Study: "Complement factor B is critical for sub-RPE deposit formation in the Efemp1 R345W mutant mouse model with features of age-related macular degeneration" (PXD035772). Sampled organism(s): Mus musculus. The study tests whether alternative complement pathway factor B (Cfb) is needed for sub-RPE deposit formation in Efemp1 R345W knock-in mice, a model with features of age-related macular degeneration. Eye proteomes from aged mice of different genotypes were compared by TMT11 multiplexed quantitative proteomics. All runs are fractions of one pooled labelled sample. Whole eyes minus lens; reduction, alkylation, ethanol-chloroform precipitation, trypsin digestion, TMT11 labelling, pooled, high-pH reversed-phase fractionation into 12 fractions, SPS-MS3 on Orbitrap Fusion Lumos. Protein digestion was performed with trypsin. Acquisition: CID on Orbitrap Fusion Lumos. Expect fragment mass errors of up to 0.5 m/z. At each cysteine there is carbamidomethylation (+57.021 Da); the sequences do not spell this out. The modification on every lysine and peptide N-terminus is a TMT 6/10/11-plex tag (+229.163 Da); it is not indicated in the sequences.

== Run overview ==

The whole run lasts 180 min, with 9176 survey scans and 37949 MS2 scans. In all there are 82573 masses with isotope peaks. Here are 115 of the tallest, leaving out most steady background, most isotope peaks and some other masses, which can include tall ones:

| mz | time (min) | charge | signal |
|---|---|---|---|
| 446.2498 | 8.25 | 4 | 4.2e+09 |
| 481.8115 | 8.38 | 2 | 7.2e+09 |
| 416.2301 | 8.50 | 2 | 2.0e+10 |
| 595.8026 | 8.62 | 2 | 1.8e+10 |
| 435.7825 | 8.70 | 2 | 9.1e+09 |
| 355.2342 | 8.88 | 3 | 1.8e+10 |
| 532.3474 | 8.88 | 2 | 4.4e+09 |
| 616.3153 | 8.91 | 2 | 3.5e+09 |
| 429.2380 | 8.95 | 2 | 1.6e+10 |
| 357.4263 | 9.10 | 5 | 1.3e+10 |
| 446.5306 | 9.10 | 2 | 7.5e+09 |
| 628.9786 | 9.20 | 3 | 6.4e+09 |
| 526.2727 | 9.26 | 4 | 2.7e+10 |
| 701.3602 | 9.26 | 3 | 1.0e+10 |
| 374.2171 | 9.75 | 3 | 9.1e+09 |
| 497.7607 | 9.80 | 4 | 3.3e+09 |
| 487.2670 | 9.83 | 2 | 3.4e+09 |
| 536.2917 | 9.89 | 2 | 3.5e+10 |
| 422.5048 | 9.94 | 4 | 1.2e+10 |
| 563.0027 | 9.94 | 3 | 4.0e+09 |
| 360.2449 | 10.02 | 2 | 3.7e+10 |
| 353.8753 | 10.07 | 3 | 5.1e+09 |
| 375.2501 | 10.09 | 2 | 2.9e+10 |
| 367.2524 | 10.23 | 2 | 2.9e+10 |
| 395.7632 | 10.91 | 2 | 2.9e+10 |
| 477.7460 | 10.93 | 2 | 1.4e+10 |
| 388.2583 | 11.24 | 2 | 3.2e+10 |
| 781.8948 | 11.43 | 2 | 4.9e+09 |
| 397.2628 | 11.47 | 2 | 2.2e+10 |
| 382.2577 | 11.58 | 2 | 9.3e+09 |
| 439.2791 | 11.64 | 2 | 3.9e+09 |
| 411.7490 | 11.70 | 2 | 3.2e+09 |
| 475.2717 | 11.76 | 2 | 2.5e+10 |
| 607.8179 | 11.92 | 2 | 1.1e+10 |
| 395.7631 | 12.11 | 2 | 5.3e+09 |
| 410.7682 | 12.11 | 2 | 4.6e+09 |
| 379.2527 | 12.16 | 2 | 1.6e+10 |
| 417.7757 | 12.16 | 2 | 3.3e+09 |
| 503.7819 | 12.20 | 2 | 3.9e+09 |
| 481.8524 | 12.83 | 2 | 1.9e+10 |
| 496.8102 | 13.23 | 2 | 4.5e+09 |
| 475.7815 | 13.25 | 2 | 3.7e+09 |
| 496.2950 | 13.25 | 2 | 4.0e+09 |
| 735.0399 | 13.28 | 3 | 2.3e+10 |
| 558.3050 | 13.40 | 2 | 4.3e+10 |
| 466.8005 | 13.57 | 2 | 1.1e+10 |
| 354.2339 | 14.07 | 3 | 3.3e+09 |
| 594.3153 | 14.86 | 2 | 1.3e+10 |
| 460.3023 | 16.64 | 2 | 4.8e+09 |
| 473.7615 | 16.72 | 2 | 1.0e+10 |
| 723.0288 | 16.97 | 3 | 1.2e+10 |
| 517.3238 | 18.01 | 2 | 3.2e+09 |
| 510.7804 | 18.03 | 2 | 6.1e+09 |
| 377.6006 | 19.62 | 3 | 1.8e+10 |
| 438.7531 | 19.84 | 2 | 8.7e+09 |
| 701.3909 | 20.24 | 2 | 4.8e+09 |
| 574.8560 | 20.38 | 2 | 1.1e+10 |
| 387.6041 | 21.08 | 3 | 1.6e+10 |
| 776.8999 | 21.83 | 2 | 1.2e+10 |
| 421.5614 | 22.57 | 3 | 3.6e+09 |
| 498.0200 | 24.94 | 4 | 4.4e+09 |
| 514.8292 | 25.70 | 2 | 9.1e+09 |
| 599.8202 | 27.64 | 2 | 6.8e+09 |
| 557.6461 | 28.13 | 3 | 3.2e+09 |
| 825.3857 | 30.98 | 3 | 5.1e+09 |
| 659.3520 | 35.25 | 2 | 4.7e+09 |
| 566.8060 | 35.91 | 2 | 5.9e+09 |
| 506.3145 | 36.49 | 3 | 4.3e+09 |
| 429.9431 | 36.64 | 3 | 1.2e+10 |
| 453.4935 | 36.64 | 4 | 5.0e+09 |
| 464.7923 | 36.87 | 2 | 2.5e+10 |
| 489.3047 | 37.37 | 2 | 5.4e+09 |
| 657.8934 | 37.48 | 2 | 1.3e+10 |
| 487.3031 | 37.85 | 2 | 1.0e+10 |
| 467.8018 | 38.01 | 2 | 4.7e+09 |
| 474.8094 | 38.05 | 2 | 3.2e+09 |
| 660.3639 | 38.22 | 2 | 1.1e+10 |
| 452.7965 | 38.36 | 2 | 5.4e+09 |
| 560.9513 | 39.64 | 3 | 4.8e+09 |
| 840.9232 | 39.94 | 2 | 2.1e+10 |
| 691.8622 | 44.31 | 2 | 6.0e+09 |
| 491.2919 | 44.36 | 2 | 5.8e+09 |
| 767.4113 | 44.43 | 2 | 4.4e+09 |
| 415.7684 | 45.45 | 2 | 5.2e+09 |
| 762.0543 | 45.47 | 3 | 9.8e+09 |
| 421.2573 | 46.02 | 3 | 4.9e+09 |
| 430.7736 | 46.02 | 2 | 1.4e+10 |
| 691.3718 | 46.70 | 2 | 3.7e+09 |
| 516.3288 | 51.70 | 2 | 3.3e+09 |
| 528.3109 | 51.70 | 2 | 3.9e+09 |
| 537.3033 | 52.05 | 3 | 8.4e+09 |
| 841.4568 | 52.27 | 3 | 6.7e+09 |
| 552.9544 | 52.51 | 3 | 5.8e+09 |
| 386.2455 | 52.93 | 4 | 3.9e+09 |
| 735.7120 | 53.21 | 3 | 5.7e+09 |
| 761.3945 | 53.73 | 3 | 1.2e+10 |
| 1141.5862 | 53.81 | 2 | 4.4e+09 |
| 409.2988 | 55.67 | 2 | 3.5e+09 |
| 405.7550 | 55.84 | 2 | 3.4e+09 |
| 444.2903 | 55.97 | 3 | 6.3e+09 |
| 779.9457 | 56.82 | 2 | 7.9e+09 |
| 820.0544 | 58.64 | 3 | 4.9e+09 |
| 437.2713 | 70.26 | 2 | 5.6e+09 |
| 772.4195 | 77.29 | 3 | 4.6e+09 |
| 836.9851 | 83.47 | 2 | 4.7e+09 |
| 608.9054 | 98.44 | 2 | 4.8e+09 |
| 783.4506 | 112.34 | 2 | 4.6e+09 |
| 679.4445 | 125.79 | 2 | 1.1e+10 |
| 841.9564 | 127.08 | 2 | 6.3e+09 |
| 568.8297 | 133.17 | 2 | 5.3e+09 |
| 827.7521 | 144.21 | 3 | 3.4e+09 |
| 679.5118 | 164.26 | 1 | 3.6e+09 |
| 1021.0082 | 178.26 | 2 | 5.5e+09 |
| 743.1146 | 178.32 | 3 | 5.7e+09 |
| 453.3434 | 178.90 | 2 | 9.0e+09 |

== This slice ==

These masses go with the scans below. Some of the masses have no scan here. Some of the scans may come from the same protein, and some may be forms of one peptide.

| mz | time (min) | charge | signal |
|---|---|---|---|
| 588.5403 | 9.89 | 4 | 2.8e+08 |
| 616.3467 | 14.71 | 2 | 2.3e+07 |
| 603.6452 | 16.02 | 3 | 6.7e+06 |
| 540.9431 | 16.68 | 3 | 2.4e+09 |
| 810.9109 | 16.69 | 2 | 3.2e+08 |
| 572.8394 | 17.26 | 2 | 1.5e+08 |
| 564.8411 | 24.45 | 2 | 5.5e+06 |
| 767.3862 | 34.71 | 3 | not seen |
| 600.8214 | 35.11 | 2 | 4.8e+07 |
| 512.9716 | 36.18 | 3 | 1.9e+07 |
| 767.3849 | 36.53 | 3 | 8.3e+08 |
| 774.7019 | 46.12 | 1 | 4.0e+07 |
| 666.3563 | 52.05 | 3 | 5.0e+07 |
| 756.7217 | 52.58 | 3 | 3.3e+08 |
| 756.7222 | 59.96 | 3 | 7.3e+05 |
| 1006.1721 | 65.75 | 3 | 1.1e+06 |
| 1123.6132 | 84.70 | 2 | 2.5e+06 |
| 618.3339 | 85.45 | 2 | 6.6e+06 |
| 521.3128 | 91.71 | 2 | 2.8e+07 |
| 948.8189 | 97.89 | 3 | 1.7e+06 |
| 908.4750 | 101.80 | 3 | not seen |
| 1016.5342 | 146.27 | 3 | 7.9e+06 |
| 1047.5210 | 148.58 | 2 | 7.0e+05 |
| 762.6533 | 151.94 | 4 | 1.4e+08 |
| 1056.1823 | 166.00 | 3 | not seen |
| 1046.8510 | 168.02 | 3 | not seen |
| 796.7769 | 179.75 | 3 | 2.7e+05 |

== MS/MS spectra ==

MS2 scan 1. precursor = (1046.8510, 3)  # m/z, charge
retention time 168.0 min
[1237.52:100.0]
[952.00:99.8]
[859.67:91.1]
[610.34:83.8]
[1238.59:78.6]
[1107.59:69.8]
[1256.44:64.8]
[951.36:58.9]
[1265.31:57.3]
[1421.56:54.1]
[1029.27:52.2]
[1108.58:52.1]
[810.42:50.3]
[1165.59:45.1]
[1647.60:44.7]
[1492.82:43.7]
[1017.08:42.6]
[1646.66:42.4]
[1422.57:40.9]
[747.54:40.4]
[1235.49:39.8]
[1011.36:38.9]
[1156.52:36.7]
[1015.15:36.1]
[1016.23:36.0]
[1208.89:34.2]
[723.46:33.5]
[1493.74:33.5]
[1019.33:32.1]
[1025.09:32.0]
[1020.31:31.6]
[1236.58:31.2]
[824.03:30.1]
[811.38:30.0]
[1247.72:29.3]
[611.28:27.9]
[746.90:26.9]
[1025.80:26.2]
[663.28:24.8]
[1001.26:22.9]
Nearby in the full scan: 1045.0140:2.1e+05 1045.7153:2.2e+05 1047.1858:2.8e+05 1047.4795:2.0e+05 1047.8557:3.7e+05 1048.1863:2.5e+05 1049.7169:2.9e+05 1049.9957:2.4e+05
Identified fragments: 610.34 -> y5, 723.46 -> y6, 810.42 -> y7, 1107.59 -> y10, 1492.82 -> y14, 746.90 -> y14++, 859.67 -> y16++, 952.00 -> y18++, 1025.09 -> y19++, 663.28 -> b3, 1237.52 -> b9, 1421.56 -> b11, 1646.66 -> b13, 824.03 -> b13++, 1208.89 -> b21++, 1265.31 -> b22++, 611.28 -> y5 M+1, 811.38 -> y7 M+1, 1422.57 -> b11 M+1, 1493.74 -> y14 M+1, 1647.60 -> b13 M+1
Proposed peptides: {"W(kyn)QDPSADGM(ox)PSPQPSSNPSLSLPQPLR": 0.25, "W(kyn)QDP(ox)SADGMPSPQPSSNPSLSLPQPLR": 0.10}
These differ only in where the modification sits.
Protein: Nesprin-1 (Syne1, Q6ZWR6), if the peptide is right

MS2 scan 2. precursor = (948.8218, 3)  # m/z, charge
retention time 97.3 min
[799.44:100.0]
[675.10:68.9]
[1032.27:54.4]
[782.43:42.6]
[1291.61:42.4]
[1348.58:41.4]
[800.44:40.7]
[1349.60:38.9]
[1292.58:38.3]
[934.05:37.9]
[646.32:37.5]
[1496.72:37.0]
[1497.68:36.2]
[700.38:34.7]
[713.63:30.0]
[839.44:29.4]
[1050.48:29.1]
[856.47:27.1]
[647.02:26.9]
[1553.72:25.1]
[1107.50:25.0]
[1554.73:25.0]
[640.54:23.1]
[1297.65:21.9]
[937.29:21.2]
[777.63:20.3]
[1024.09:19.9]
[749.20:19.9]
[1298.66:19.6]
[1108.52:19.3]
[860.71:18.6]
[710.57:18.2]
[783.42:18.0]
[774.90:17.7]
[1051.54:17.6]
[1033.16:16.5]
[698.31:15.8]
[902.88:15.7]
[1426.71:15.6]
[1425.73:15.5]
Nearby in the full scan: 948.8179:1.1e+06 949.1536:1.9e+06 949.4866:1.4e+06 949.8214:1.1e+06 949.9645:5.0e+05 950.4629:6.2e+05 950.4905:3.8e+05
Identified fragments: 782.43 -> y8, 839.44 -> y9, 1050.48 -> y11, 1107.50 -> y12, 1291.61 -> y14, 646.32 -> y14++, 1348.58 -> y15, 675.10 -> y15++, 710.57 -> y16++, 700.38 -> b5, 799.44 -> b6, 856.47 -> b7, 1297.65 -> b12, 1425.73 -> b14, 1496.72 -> b15, 749.20 -> b15++, 1553.72 -> b16, 777.63 -> b16++, 1032.27 -> b22++, 860.71 -> b18-H2O++, 783.42 -> y8 M+1, 800.44 -> b6 M+1, 1051.54 -> y11 M+1, 1108.52 -> y12 M+1, 1292.58 -> y14 M+1, 1298.66 -> b12 M+1, 1349.60 -> y15 M+1, 1426.71 -> b14 M+1, 1497.68 -> b15 M+1, 1554.73 -> b16 M+1
Proposed peptides: {"GENGIVGPTGSVGAAGPSGPNGPP(ox)GPVGSR": 0.35}
Protein: Collagen alpha-2(I) chain (Col1a2, Q01149), if the peptide is right

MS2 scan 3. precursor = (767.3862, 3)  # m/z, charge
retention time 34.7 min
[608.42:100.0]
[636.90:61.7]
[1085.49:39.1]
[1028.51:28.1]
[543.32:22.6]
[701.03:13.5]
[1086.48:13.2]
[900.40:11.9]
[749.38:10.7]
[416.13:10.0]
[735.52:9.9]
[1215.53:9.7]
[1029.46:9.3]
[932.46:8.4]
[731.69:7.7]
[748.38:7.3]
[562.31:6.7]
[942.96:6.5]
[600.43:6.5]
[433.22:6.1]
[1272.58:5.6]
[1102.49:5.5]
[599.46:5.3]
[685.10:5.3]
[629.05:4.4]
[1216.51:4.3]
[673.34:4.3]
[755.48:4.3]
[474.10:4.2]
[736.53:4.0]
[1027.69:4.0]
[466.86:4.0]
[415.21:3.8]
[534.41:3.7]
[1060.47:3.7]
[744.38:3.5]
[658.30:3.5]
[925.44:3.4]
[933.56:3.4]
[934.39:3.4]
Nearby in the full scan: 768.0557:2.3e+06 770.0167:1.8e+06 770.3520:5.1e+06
Identified fragments: 433.22 -> y2, 562.31 -> y3, 748.38 -> y5, 932.46 -> y7, 466.86 -> y7++, 1102.49 -> y9, 1215.53 -> y10, 608.42 -> y10++, 1272.58 -> y11, 636.90 -> y11++, 701.03 -> y12++, 942.96 -> y18++, 416.13 -> b2, 900.40 -> b8, 1028.51 -> b9, 1085.49 -> b10, 543.32 -> b10++, 534.41 -> b10-H2O++, 925.44 -> b18-H2O++, 744.38 -> a6, 933.56 -> y7 M+1, 1029.46 -> b9 M+1, 1086.48 -> b10 M+1, 1216.51 -> y10 M+1
Proposed peptides: {"GEP(ox)GSVGAQGP(ox)P(ox)GPSGEEGK": 0.70}
Protein: Collagen alpha-2(I) chain (Col1a2, Q01149), if the peptide is right

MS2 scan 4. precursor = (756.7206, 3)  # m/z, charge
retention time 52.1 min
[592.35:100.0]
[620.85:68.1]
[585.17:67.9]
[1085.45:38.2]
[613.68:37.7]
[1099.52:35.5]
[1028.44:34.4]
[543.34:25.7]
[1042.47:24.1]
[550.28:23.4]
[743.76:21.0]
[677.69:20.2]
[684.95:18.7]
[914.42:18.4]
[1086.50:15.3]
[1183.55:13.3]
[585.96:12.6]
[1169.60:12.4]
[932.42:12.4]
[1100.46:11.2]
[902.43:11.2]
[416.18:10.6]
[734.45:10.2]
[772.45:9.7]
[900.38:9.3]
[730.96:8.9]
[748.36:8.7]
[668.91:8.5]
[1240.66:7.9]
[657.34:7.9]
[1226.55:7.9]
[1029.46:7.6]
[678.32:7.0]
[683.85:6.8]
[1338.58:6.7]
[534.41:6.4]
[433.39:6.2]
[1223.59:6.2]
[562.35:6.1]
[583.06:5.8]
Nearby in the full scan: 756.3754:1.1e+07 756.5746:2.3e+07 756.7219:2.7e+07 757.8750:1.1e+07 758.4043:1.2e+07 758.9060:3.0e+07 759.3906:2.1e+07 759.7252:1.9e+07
Identified fragments: 433.39 -> y2, 562.35 -> y3, 748.36 -> y5, 932.42 -> y7, 1086.50 -> y9, 1183.55 -> y10, 592.35 -> y10++, 1240.66 -> y11, 620.85 -> y11++, 684.95 -> y12++, 416.18 -> b2, 772.45 -> b6, 900.38 -> b8, 1028.44 -> b9, 1085.45 -> b10, 543.34 -> b10++, 668.91 -> b13++, 914.42 -> y7-H2O, 1223.59 -> y11-NH3, 534.41 -> b10-H2O++, 1029.46 -> b9 M+1
Proposed peptides: {"GEP(ox)GSVGAQGPPGPSGEEGK": 0.65}
Protein: Collagen alpha-2(I) chain (Col1a2, Q01149), if the peptide is right

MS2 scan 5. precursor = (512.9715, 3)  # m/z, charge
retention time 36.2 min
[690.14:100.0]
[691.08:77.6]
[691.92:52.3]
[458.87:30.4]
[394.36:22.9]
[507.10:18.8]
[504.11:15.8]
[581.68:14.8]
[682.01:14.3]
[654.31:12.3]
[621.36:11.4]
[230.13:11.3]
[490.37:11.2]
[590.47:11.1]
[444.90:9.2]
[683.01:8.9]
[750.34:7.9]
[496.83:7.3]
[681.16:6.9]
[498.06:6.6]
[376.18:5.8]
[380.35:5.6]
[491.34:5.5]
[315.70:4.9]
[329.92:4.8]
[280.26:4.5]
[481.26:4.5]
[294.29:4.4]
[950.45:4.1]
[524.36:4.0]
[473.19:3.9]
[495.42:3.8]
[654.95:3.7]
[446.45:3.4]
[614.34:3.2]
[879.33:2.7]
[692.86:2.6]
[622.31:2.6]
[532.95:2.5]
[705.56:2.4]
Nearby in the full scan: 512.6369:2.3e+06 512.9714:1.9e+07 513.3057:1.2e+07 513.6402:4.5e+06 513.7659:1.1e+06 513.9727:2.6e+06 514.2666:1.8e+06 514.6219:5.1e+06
Identified fragments: 376.18 -> y1, 490.37 -> y2, 621.36 -> y3, 750.34 -> y4, 879.33 -> y5, 950.45 -> y6, 294.29 -> b1++, 329.92 -> b2++, 394.36 -> b3++, 458.87 -> b4++, 524.36 -> b5++, 581.68 -> b6++, 473.19 -> y2-NH3, 507.10 -> precursor-H2O+++, 622.31 -> y3 M+1
Proposed peptides: {"KAEEMNK": 0.99}
Protein: Guanylate-binding protein 6 (Gbp6, A0A0G2JDV3)

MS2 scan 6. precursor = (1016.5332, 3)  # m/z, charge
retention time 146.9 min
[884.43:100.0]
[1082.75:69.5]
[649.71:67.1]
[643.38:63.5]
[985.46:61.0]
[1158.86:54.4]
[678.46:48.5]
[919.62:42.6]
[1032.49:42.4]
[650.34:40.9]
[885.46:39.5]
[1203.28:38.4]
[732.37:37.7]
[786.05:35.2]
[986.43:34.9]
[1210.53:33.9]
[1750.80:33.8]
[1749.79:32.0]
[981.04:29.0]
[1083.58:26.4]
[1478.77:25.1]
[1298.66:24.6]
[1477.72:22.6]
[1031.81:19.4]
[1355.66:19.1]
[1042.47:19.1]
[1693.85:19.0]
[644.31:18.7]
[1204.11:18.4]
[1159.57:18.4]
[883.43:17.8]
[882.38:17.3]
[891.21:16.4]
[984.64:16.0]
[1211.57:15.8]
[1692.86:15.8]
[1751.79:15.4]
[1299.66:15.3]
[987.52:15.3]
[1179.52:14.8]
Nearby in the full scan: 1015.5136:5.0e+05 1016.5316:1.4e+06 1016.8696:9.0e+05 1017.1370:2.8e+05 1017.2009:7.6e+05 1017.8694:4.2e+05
Identified fragments: 643.38 -> y4, 884.43 -> y7, 1298.66 -> y11, 649.71 -> y11++, 1355.66 -> y12, 678.46 -> y12++, 786.05 -> y15++, 891.21 -> y17++, 919.62 -> y18++, 1032.49 -> y21++, 1158.86 -> y24++, 732.37 -> b6, 985.46 -> b9, 1042.47 -> b10, 1210.53 -> b12, 1477.72 -> b15, 1692.86 -> b18, 1749.79 -> b19, 1082.75 -> b23++, 1203.28 -> b26++, 882.38 -> y17-NH3++ or y17-H2O++, 644.31 -> y4 M+1, 885.46 -> y7 M+1, 986.43 -> b9 M+1, 1211.57 -> b12 M+1, 1299.66 -> y11 M+1, 1478.77 -> b15 M+1, 1693.85 -> b18 M+1, 1750.80 -> b19 M+1
Proposed peptides: {"GSDGSVGPVGPAGPIGSAGPP(ox)GFP(ox)GAP(ox)GPK": 0.35}
Protein: Collagen alpha-2(I) chain (Col1a2, Q01149), if the peptide is right

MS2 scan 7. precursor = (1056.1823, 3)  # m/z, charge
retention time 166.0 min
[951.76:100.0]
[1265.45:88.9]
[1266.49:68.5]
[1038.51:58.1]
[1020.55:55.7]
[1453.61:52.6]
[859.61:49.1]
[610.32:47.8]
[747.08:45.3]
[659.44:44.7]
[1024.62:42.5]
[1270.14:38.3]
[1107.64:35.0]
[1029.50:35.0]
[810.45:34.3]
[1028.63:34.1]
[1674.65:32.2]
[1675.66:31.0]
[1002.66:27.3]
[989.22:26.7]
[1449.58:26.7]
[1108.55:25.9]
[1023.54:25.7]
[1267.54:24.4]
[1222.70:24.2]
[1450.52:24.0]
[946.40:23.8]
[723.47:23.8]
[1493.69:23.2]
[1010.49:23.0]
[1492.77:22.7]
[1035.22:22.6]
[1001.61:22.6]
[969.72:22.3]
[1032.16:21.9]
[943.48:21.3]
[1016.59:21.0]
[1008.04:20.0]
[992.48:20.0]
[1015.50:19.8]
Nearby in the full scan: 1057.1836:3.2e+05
Identified fragments: nothing assigned
Proposed peptides: unidentified

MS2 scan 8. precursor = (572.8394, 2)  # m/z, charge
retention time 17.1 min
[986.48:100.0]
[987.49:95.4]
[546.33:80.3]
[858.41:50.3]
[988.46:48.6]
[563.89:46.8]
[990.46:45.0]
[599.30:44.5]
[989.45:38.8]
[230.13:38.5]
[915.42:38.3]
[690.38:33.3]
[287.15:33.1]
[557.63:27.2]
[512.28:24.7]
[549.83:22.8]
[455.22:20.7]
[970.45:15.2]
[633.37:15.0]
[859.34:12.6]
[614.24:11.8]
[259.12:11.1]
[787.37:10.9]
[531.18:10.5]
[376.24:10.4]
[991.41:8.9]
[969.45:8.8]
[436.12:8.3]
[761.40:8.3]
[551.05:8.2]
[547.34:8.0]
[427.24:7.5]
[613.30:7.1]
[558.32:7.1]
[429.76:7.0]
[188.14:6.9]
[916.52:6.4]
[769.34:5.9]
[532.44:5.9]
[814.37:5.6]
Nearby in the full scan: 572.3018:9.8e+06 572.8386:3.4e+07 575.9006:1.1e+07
Identified fragments: 376.24 -> y1, 546.33 -> y3, 633.37 -> y4, 690.38 -> y5, 761.40 -> y6, 858.41 -> y7, 429.76 -> y7++, 287.15 -> b1, 455.22 -> b3, 512.28 -> b4, 599.30 -> b5, 769.34 -> b7, 259.12 -> a1, 427.24 -> a3, 563.89 -> precursor-H2O++, 547.34 -> y3 M+1, 859.34 -> y7 M+1
Proposed peptides: {"GPAGSP(ox)GK": 0.75}
Protein: Collagen alpha-2(I) chain (Col1a2, Q01149), if the peptide is right

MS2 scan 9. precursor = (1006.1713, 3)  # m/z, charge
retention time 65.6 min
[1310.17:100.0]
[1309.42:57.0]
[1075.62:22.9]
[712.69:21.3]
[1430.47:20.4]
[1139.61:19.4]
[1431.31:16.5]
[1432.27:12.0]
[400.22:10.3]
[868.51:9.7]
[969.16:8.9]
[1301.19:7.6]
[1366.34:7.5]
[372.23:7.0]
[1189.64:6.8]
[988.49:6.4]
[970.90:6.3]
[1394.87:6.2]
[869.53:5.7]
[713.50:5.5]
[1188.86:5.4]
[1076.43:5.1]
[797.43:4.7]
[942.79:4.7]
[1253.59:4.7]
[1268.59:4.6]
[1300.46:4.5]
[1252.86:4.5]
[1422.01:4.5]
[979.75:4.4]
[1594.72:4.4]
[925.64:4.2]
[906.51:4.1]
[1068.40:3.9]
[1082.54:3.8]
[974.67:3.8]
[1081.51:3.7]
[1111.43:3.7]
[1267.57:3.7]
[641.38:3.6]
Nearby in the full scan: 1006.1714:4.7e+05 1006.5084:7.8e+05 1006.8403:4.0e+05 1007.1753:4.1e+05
Identified fragments: nothing assigned
Proposed peptides: unknown

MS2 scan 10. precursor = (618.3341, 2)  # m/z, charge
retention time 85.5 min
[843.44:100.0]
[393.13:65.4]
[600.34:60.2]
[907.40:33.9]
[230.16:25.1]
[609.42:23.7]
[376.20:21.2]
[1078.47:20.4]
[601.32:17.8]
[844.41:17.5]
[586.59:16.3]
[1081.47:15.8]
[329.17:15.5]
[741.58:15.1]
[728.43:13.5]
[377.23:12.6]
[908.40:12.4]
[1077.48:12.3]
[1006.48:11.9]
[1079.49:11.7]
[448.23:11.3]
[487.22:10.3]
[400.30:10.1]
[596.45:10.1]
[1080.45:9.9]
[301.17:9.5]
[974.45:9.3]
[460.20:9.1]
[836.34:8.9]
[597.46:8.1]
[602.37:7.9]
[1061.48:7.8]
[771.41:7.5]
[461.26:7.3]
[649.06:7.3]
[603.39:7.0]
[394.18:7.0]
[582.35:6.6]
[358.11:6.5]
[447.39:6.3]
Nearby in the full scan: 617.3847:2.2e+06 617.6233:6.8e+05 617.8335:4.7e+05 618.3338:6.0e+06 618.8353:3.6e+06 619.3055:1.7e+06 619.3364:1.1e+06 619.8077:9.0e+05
Identified fragments: 393.13 -> y3, 836.34 -> y7, 907.40 -> y8, 329.17 -> b1, 400.30 -> b2, 487.22 -> b3, 600.34 -> b4, 728.43 -> b5, 843.44 -> b6, 974.45 -> b7, 1061.48 -> b8, 376.20 -> y3-NH3, 582.35 -> b4-H2O, 301.17 -> a1, 609.42 -> precursor-H2O++, 394.18 -> y3 M+1, 601.32 -> b4 M+1, 844.41 -> b6 M+1, 908.40 -> y8 M+1
Proposed peptides: {"VASLQDMSR": 0.99}
Protein: Nesprin-1 (Syne1, Q6ZWR6)

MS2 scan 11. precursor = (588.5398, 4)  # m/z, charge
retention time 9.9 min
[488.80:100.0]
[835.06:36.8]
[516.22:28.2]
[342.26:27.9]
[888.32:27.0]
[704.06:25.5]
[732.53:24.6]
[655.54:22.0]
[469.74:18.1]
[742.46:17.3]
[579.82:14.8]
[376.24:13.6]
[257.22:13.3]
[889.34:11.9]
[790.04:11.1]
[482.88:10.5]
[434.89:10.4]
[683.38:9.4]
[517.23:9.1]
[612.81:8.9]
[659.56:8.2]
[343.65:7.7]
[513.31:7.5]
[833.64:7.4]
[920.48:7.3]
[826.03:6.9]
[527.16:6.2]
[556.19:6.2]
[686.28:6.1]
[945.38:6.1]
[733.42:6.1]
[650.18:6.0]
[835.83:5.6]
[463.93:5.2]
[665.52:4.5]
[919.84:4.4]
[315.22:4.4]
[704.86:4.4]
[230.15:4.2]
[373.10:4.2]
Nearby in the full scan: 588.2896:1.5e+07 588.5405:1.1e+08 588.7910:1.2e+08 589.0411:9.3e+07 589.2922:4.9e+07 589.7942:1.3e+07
Identified fragments: 376.24 -> y1, 513.31 -> y2, 257.22 -> y2++, 683.38 -> y4, 342.26 -> y4++, 434.89 -> y6++, 655.54 -> y10++, 704.06 -> y11++, 469.74 -> y11+++, 732.53 -> y12++, 488.80 -> y12+++, 790.04 -> y13++, 833.64 -> y14++, 612.81 -> y16+++, 516.22 -> b3, 686.28 -> b5, 888.32 -> b7, 945.38 -> b8, 742.46 -> b13++, 835.06 -> b15++, 919.84 -> b17++, 659.56 -> b18+++, 826.03 -> b15-H2O++, 517.23 -> b3 M+1, 889.34 -> b7 M+1
Proposed peptides: {"DGNP(ox)GSDGPP(ox)GRDGQP(ox)GHK": 0.75}
Protein: Collagen alpha-2(I) chain (Col1a2, Q01149), if the peptide is right

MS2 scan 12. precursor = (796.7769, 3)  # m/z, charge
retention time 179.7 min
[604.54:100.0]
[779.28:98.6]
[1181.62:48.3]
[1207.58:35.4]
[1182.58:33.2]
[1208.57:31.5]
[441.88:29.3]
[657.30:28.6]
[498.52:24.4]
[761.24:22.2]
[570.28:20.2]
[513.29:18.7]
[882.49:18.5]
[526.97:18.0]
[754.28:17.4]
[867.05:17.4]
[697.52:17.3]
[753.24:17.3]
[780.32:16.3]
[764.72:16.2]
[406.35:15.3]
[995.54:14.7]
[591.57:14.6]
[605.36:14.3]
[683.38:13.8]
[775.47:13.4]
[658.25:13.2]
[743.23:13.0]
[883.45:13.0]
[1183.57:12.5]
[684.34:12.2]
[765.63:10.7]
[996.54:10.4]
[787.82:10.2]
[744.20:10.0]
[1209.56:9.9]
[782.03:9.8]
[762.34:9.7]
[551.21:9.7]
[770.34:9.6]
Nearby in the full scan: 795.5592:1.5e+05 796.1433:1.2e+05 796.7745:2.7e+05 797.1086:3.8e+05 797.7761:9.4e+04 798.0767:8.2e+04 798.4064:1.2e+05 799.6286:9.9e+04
Identified fragments: 657.30 -> y7, 770.34 -> y8, 1207.58 -> y13, 604.54 -> y13++, 697.52 -> y15++, 683.38 -> b5, 882.49 -> b8, 441.88 -> b8++, 995.54 -> b9, 1181.62 -> b11, 513.29 -> b3 or y5, 570.28 -> y6 or b4, 754.28 -> b6 or y16++, 658.25 -> y7 M+1, 883.45 -> b8 M+1, 996.54 -> b9 M+1, 1182.58 -> b11 M+1, 1208.57 -> y13 M+1
Proposed peptides: {"GLP(ox)GIAGALGEP(ox)GPLGISGPP(ox)GAR": 0.35}
Protein: Collagen alpha-2(I) chain (Col1a2, Q01149), if the peptide is right

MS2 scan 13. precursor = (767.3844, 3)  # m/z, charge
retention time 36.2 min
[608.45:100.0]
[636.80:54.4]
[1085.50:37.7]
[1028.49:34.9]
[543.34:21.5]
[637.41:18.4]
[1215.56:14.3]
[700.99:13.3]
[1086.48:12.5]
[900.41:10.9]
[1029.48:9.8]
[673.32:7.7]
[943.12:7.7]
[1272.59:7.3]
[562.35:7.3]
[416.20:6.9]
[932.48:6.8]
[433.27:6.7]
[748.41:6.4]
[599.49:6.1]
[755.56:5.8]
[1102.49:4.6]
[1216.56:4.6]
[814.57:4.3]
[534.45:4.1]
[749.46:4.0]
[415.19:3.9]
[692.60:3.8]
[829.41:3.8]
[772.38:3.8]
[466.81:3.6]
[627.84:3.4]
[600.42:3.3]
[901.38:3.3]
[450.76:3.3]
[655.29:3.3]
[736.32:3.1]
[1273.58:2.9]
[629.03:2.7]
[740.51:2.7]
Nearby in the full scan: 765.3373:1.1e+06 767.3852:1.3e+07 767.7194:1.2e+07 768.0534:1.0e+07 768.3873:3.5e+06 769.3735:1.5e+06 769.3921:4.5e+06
Identified fragments: 433.27 -> y2, 562.35 -> y3, 748.41 -> y5, 932.48 -> y7, 466.81 -> y7++, 1102.49 -> y9, 1215.56 -> y10, 608.45 -> y10++, 1272.59 -> y11, 636.80 -> y11++, 700.99 -> y12++, 736.32 -> y13++, 814.57 -> y15++, 943.12 -> y18++, 772.38 -> b6, 829.41 -> b7, 900.41 -> b8, 1028.49 -> b9, 1085.50 -> b10, 543.34 -> b10++, 627.84 -> y11-H2O++, 655.29 -> b5-H2O, 749.46 -> y5 M+1, 901.38 -> b8 M+1, 1029.48 -> b9 M+1, 1086.48 -> b10 M+1, 1216.56 -> y10 M+1, 1273.58 -> y11 M+1
Proposed peptides: {"GEP(ox)GSVGAQGP(ox)P(ox)GPSGEEGK": 0.70}
Protein: Collagen alpha-2(I) chain (Col1a2, Q01149), if the peptide is right

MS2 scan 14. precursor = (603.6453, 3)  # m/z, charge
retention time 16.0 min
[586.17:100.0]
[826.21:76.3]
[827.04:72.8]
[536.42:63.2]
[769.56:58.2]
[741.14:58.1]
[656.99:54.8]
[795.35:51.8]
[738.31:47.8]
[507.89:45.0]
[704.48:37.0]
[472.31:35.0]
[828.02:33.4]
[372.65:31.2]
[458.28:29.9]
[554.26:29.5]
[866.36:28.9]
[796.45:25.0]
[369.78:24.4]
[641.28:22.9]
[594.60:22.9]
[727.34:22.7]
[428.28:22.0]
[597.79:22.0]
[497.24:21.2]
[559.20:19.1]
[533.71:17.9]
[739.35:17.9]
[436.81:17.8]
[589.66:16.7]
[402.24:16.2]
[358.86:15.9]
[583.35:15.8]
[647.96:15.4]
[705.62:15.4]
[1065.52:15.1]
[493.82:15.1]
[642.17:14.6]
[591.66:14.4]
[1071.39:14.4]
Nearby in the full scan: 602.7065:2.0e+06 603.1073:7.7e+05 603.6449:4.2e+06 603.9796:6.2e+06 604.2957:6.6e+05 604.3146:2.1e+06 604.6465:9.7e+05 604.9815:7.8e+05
Identified fragments: 497.24 -> y5, 554.26 -> y6, 641.28 -> y7, 738.31 -> y8, 369.78 -> y8++, 795.35 -> y9, 866.36 -> y10, 1065.52 -> y13, 533.71 -> y13++, 704.48 -> y16++, 402.24 -> b2, 372.65 -> b5++, 436.81 -> b7++, 472.31 -> b8++, 507.89 -> b9++, 1071.39 -> b10, 536.42 -> b10++, 656.99 -> b13++, 741.14 -> b15++, 769.56 -> b16++, 727.34 -> b5-NH3, 647.96 -> b13-H2O++, 739.35 -> y8 M+1, 796.45 -> y9 M+1
Proposed peptides: {"GDRGEAGAAGPSGPAGPR": 0.99}
Protein: Collagen alpha-2(I) chain (Col1a2, Q01149)

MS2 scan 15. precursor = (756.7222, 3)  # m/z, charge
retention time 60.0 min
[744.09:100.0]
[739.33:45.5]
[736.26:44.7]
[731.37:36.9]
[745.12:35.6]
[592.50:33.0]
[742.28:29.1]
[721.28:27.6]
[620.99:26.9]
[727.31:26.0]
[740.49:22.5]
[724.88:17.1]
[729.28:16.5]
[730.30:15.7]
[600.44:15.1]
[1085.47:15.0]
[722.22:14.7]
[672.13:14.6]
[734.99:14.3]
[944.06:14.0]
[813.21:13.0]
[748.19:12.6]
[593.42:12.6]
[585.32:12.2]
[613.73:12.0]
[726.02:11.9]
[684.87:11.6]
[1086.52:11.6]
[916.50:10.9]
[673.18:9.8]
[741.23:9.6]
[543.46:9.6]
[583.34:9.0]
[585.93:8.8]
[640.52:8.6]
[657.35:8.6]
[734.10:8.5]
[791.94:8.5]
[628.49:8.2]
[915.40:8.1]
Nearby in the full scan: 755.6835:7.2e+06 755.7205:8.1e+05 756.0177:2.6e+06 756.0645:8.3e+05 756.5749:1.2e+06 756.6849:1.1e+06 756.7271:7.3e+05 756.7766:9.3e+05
Identified fragments: 592.50 -> y10++, 620.99 -> y11++, 684.87 -> y12++, 1085.47 -> b10, 543.46 -> b10++, 640.52 -> b12++, 731.37 -> y5-NH3
Proposed peptides: {"GEP(ox)GSVGAQGPPGPSGEEGK": 0.30}
Protein: Collagen alpha-2(I) chain (Col1a2, Q01149), if the peptide is right

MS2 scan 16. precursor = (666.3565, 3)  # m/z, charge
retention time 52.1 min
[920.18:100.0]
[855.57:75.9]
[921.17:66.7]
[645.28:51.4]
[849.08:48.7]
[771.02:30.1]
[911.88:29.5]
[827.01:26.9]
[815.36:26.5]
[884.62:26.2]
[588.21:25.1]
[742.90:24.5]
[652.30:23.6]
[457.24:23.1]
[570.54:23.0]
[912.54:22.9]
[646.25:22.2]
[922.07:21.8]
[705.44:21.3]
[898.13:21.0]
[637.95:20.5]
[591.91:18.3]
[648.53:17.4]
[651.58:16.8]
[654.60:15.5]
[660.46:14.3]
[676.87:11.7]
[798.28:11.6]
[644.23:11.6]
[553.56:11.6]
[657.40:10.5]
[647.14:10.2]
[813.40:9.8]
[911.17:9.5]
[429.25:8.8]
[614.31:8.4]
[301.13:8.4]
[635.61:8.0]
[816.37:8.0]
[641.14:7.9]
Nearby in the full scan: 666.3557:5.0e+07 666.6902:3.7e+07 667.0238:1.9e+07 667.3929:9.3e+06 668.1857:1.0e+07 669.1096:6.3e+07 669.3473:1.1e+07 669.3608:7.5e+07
Identified fragments: 570.54 -> y6, 815.36 -> y9, 676.87 -> y14++, 771.02 -> y16++, 849.08 -> y18++, 301.13 -> b1, 457.24 -> b3, 588.21 -> b4, 645.28 -> b5, 912.54 -> b8, 591.91 -> b10++, 742.90 -> b14++, 827.01 -> b16++, 911.88 -> b18++, 429.25 -> a3, 705.44 -> y15++ or b13-H2O++, 855.57 -> b17++ or b7, 660.46 -> precursor-H2O+++, 646.25 -> b5 M+1, 816.37 -> y9 M+1
Proposed peptides: {"AGVMGPP(ox)GNRGSTGPAGIR": 0.55, "AGVM(ox)GPPGNRGSTGPAGIR": 0.25, "AGVMGP(ox)PGNRGSTGPAGIR": 0.20}
These differ only in where the modification sits.
Protein: Collagen alpha-2(I) chain (Col1a2, Q01149)

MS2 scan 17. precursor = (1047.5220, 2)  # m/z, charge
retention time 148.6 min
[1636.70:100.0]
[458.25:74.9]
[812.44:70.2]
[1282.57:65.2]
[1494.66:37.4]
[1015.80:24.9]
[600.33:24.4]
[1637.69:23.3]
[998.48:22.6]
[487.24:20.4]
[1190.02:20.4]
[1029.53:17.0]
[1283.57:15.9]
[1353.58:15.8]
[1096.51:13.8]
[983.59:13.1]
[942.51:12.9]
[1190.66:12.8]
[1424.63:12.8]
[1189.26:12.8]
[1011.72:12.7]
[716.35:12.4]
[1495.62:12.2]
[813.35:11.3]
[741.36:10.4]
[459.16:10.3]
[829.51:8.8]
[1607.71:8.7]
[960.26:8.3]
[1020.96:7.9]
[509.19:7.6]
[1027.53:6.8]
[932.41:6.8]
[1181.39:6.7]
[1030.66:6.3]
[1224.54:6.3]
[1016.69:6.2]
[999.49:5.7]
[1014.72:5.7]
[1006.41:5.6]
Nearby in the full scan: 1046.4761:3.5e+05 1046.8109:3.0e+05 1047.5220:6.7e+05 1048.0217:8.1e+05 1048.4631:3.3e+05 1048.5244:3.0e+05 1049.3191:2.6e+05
Identified fragments: 458.25 -> y4, 741.36 -> y7, 1096.51 -> y10, 1282.57 -> y11, 1494.66 -> y13, 1607.71 -> y14, 487.24 -> b2, 600.33 -> b3, 812.44 -> b5, 998.48 -> b6, 1224.54 -> b8, 1353.58 -> b9, 1424.63 -> b10, 1636.70 -> b12, 813.35 -> b5 M+1, 1283.57 -> y11 M+1, 1495.62 -> y13 M+1, 1637.69 -> b12 M+1
Proposed peptides: {"QELPDWPEEAPDPSVR": 0.99}
Protein: AP-3 complex subunit beta-2 (Ap3b2, Q9JME5)

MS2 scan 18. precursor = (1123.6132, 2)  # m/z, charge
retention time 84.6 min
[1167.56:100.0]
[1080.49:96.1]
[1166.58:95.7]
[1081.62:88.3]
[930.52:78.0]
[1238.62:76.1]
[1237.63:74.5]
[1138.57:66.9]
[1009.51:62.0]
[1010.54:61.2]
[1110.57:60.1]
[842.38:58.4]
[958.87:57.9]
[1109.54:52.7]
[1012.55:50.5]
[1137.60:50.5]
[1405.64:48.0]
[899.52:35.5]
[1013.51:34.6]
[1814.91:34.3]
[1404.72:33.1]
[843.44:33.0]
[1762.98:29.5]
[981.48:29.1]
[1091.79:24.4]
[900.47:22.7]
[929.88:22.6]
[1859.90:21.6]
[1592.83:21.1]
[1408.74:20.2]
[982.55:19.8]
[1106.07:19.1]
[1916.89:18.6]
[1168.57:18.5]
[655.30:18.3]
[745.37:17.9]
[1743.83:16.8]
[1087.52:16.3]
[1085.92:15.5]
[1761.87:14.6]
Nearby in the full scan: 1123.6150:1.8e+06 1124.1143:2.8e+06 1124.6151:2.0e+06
Identified fragments: 745.37 -> y6, 842.38 -> y7, 899.52 -> y8, 1012.55 -> y9, 1109.54 -> y10, 1166.58 -> y11, 1237.63 -> y12, 1761.87 -> y18, 929.88 -> y19++, 958.87 -> y20++, 655.30 -> b5, 1009.51 -> b9, 1080.49 -> b10, 1137.60 -> b11, 1404.72 -> b14, 1743.83 -> y18-H2O, 981.48 -> a9, 843.44 -> y7 M+1, 900.47 -> y8 M+1, 1013.51 -> y9 M+1
Proposed peptides: {"TGPP(ox)GPSGIAGPP(ox)GPP(ox)GAAGK": 0.70}
Protein: Collagen alpha-2(I) chain (Col1a2, Q01149), if the peptide is right

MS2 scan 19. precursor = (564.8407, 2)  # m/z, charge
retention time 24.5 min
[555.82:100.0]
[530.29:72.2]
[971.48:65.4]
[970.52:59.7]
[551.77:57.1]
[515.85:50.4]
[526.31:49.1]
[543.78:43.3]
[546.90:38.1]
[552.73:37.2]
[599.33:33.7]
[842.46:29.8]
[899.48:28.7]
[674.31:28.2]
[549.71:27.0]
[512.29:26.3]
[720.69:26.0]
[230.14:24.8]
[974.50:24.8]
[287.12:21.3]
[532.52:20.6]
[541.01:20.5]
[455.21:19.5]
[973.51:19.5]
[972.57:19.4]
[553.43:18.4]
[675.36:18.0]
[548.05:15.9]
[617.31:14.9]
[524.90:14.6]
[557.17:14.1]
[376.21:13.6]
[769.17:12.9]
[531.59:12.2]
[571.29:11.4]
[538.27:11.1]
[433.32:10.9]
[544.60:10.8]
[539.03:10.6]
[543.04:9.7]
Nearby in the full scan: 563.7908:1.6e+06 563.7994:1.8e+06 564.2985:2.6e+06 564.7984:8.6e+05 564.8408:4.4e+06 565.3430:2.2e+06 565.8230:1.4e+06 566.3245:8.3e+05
Identified fragments: 376.21 -> y1, 433.32 -> y2, 530.29 -> y3, 617.31 -> y4, 674.31 -> y5, 842.46 -> y7, 287.12 -> b1, 455.21 -> b3, 599.33 -> b5, 571.29 -> a5, 512.29 -> b4 or y3-H2O, 555.82 -> precursor-H2O++
Proposed peptides: {"GPAGSPGK": 0.99}
Protein: Collagen alpha-2(I) chain (Col1a2, Q01149)

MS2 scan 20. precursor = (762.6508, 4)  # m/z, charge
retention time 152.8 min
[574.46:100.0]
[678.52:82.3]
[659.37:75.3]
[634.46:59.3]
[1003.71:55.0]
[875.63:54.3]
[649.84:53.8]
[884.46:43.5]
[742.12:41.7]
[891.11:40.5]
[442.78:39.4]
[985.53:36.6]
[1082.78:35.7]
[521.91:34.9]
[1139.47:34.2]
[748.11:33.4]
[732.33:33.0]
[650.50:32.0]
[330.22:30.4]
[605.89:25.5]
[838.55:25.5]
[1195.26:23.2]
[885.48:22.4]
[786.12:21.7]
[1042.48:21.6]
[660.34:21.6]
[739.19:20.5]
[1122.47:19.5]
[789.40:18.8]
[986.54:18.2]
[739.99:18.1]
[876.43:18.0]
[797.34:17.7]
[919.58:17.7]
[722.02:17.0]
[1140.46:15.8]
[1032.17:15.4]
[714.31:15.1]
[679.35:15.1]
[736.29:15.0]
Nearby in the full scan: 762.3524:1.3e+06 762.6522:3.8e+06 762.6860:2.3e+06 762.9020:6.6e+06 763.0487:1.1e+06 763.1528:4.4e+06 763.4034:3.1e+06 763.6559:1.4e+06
Identified fragments: 659.37 -> y4, 330.22 -> y4++, 884.46 -> y7, 442.78 -> y7++, 649.84 -> y11++, 678.52 -> y12++, 786.12 -> y15++, 891.11 -> y17++, 919.58 -> y18++, 1003.71 -> y20++, 1032.17 -> y21++, 732.33 -> b6, 789.40 -> b7, 985.53 -> b9, 1042.48 -> b10, 1139.47 -> b11, 605.89 -> b12++, 739.19 -> b15++, 875.63 -> b19++, 1082.78 -> b23++, 1195.26 -> b26++, 714.31 -> b6-H2O, 660.34 -> y4 M+1, 885.48 -> y7 M+1, 986.54 -> b9 M+1, 1140.46 -> b11 M+1
Proposed peptides: {"GSDGSVGPVGPAGPIGSAGPP(ox)GFPGAP(ox)GP(ox)K": 0.35}
Protein: Collagen alpha-2(I) chain (Col1a2, Q01149), if the peptide is right

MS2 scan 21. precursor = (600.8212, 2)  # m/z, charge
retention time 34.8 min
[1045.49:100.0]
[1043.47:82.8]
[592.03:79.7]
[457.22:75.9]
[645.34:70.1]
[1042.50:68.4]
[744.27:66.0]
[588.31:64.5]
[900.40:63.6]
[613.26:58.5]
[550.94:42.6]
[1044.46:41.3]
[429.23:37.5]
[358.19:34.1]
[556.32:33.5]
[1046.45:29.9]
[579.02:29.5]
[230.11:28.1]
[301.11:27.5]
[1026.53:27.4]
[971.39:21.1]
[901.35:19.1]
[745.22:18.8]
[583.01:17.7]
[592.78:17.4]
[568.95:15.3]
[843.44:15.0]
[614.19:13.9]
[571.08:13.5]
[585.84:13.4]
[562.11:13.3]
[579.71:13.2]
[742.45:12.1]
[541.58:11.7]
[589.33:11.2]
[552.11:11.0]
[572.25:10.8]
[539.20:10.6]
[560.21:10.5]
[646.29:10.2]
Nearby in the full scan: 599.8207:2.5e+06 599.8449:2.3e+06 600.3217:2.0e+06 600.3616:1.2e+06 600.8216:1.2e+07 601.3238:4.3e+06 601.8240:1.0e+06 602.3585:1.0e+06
Identified fragments: 556.32 -> y5, 613.26 -> y6, 744.27 -> y7, 843.44 -> y8, 900.40 -> y9, 301.11 -> b1, 358.19 -> b2, 457.22 -> b3, 588.31 -> b4, 645.34 -> b5, 742.45 -> b6, 1026.53 -> b9, 539.20 -> y5-NH3, 429.23 -> a3, 560.21 -> a4, 592.03 -> precursor-H2O++, 589.33 -> b4 M+1, 614.19 -> y6 M+1, 646.29 -> b5 M+1, 745.22 -> y7 M+1, 901.35 -> y9 M+1
Proposed peptides: {"AGVMGPP(ox)GNR": 0.70}
Protein: Collagen alpha-2(I) chain (Col1a2, Q01149), if the peptide is right

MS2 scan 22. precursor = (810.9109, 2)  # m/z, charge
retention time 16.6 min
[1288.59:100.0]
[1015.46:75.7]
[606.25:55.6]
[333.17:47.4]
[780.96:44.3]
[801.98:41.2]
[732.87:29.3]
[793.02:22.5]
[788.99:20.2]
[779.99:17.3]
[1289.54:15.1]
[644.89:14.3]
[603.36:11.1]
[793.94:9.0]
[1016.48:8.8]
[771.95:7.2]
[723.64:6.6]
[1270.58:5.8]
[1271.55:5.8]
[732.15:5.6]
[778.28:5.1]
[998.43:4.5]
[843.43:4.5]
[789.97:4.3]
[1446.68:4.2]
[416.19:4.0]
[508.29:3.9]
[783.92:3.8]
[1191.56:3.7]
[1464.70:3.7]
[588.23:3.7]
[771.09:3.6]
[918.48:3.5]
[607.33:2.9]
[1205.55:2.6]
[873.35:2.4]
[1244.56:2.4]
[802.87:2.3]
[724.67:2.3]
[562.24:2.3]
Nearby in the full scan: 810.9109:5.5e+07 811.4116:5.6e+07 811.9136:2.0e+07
Identified fragments: 333.17 -> y3, 606.25 -> y6, 778.28 -> y8, 1205.55 -> y12, 603.36 -> y12++, 416.19 -> b2, 843.43 -> b6, 1015.46 -> b8, 508.29 -> b8++, 1288.59 -> b11, 644.89 -> b11++, 1446.68 -> b13, 588.23 -> y6-H2O, 998.43 -> b8-NH3, 1270.58 -> b11-H2O, 801.98 -> precursor-H2O++, 607.33 -> y6 M+1, 1016.48 -> b8 M+1, 1289.54 -> b11 M+1
Proposed peptides: {"GETGLRGDTGN(deam)TGR": 0.85}
Protein: Collagen alpha-2(I) chain (Col1a2, Q01149)

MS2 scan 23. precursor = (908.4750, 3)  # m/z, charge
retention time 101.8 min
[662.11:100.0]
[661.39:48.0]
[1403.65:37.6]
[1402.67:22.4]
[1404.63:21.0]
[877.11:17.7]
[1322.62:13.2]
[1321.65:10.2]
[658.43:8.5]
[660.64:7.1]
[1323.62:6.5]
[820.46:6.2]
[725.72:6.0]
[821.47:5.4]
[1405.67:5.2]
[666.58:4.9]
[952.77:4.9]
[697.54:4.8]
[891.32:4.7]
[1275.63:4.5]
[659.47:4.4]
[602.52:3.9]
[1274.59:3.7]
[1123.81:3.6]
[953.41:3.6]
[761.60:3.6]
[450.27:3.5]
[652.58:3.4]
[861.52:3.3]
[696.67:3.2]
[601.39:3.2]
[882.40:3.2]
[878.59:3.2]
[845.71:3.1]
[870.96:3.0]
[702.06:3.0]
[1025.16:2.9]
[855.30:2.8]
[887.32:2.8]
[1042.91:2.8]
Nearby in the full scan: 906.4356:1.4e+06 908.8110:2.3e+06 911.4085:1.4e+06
Identified fragments: 601.39 -> y4, 658.43 -> y5, 1321.65 -> y12, 661.39 -> y12++, 450.27 -> b2, 820.46 -> b6, 1274.59 -> b12, 1402.67 -> b14, 659.47 -> y5 M+1
Proposed peptides: {"GYP(ox)GSIGPTGAAGAP(ox)GP(ox)HGSVGPAGK": 0.30, "GYP(ox)GSIGPTGAAGAP(ox)GPH(ox)GSVGPAGK": 0.05}
These differ only in where the modification sits.
Protein: Collagen alpha-2(I) chain (Col1a2, Q01149), if the peptide is right

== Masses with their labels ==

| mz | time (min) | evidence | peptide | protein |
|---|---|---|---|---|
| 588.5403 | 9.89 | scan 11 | DGNP(ox)GSDGPP(ox)GRDGQP(ox)GHK (uncertain) | Col1a2, if the peptide is right |
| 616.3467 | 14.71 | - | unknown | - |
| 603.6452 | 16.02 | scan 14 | GDRGEAGAAGPSGPAGPR | Col1a2 |
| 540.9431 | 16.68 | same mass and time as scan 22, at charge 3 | GETGLRGDTGN(deam)TGR | Col1a2 |
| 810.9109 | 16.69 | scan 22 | GETGLRGDTGN(deam)TGR | Col1a2 |
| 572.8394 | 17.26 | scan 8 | GPAGSP(ox)GK (uncertain) | Col1a2, if the peptide is right |
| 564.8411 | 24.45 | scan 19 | GPAGSPGK | Col1a2 |
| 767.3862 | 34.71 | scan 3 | GEP(ox)GSVGAQGP(ox)P(ox)GPSGEEGK (uncertain) | Col1a2, if the peptide is right |
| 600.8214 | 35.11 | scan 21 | AGVMGPP(ox)GNR (uncertain) | Col1a2, if the peptide is right |
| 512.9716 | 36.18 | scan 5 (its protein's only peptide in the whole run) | KAEEMNK | Gbp6 (rests on one peptide) |
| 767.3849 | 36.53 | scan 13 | GEP(ox)GSVGAQGP(ox)P(ox)GPSGEEGK (uncertain) | Col1a2, if the peptide is right |
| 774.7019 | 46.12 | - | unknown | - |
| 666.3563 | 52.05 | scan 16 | AGVMGPP(ox)GNRGSTGPAGIR (site uncertain) | Col1a2 |
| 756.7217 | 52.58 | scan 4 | GEP(ox)GSVGAQGPPGPSGEEGK (uncertain) | Col1a2, if the peptide is right |
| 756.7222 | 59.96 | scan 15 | GEP(ox)GSVGAQGPPGPSGEEGK (only a guess) | Col1a2, if the peptide is right |
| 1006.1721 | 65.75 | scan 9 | unknown | - |
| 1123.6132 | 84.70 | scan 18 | TGPP(ox)GPSGIAGPP(ox)GPP(ox)GAAGK (uncertain) | Col1a2, if the peptide is right |
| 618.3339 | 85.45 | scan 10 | VASLQDMSR | Syne1 |
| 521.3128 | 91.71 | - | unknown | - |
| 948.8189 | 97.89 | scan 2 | GENGIVGPTGSVGAAGPSGPNGPP(ox)GPVGSR (only a guess) | Col1a2, if the peptide is right |
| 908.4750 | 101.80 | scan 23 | GYP(ox)GSIGPTGAAGAP(ox)GP(ox)HGSVGPAGK (only a guess) | Col1a2, if the peptide is right |
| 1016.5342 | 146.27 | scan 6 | GSDGSVGPVGPAGPIGSAGPP(ox)GFP(ox)GAP(ox)GPK (only a guess) | Col1a2, if the peptide is right |
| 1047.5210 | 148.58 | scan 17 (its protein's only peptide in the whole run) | QELPDWPEEAPDPSVR | Ap3b2 (rests on one peptide) |
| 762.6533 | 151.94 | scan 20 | GSDGSVGPVGPAGPIGSAGPP(ox)GFPGAP(ox)GP(ox)K (only a guess) | Col1a2, if the peptide is right |
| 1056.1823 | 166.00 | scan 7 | unknown | - |
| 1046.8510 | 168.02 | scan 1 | W(kyn)QDPSADGM(ox)PSPQPSSNPSLSLPQPLR (only a guess) | Syne1, if the peptide is right |
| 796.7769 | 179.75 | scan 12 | GLP(ox)GIAGALGEP(ox)GPLGISGPP(ox)GAR (only a guess) | Col1a2, if the peptide is right |

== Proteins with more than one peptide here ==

- Scans 14, 16, 19 and 22: 4 peptides of Collagen alpha-2(I) chain (Col1a2, Q01149). These scans cover residues 139-146, 420-438, 664-677 and 697-714 of its 1372 residues. Scans 2, 3, 4, 6, 8, 11, 12, 13, 15, 18, 20, 21 and 23 may belong here too.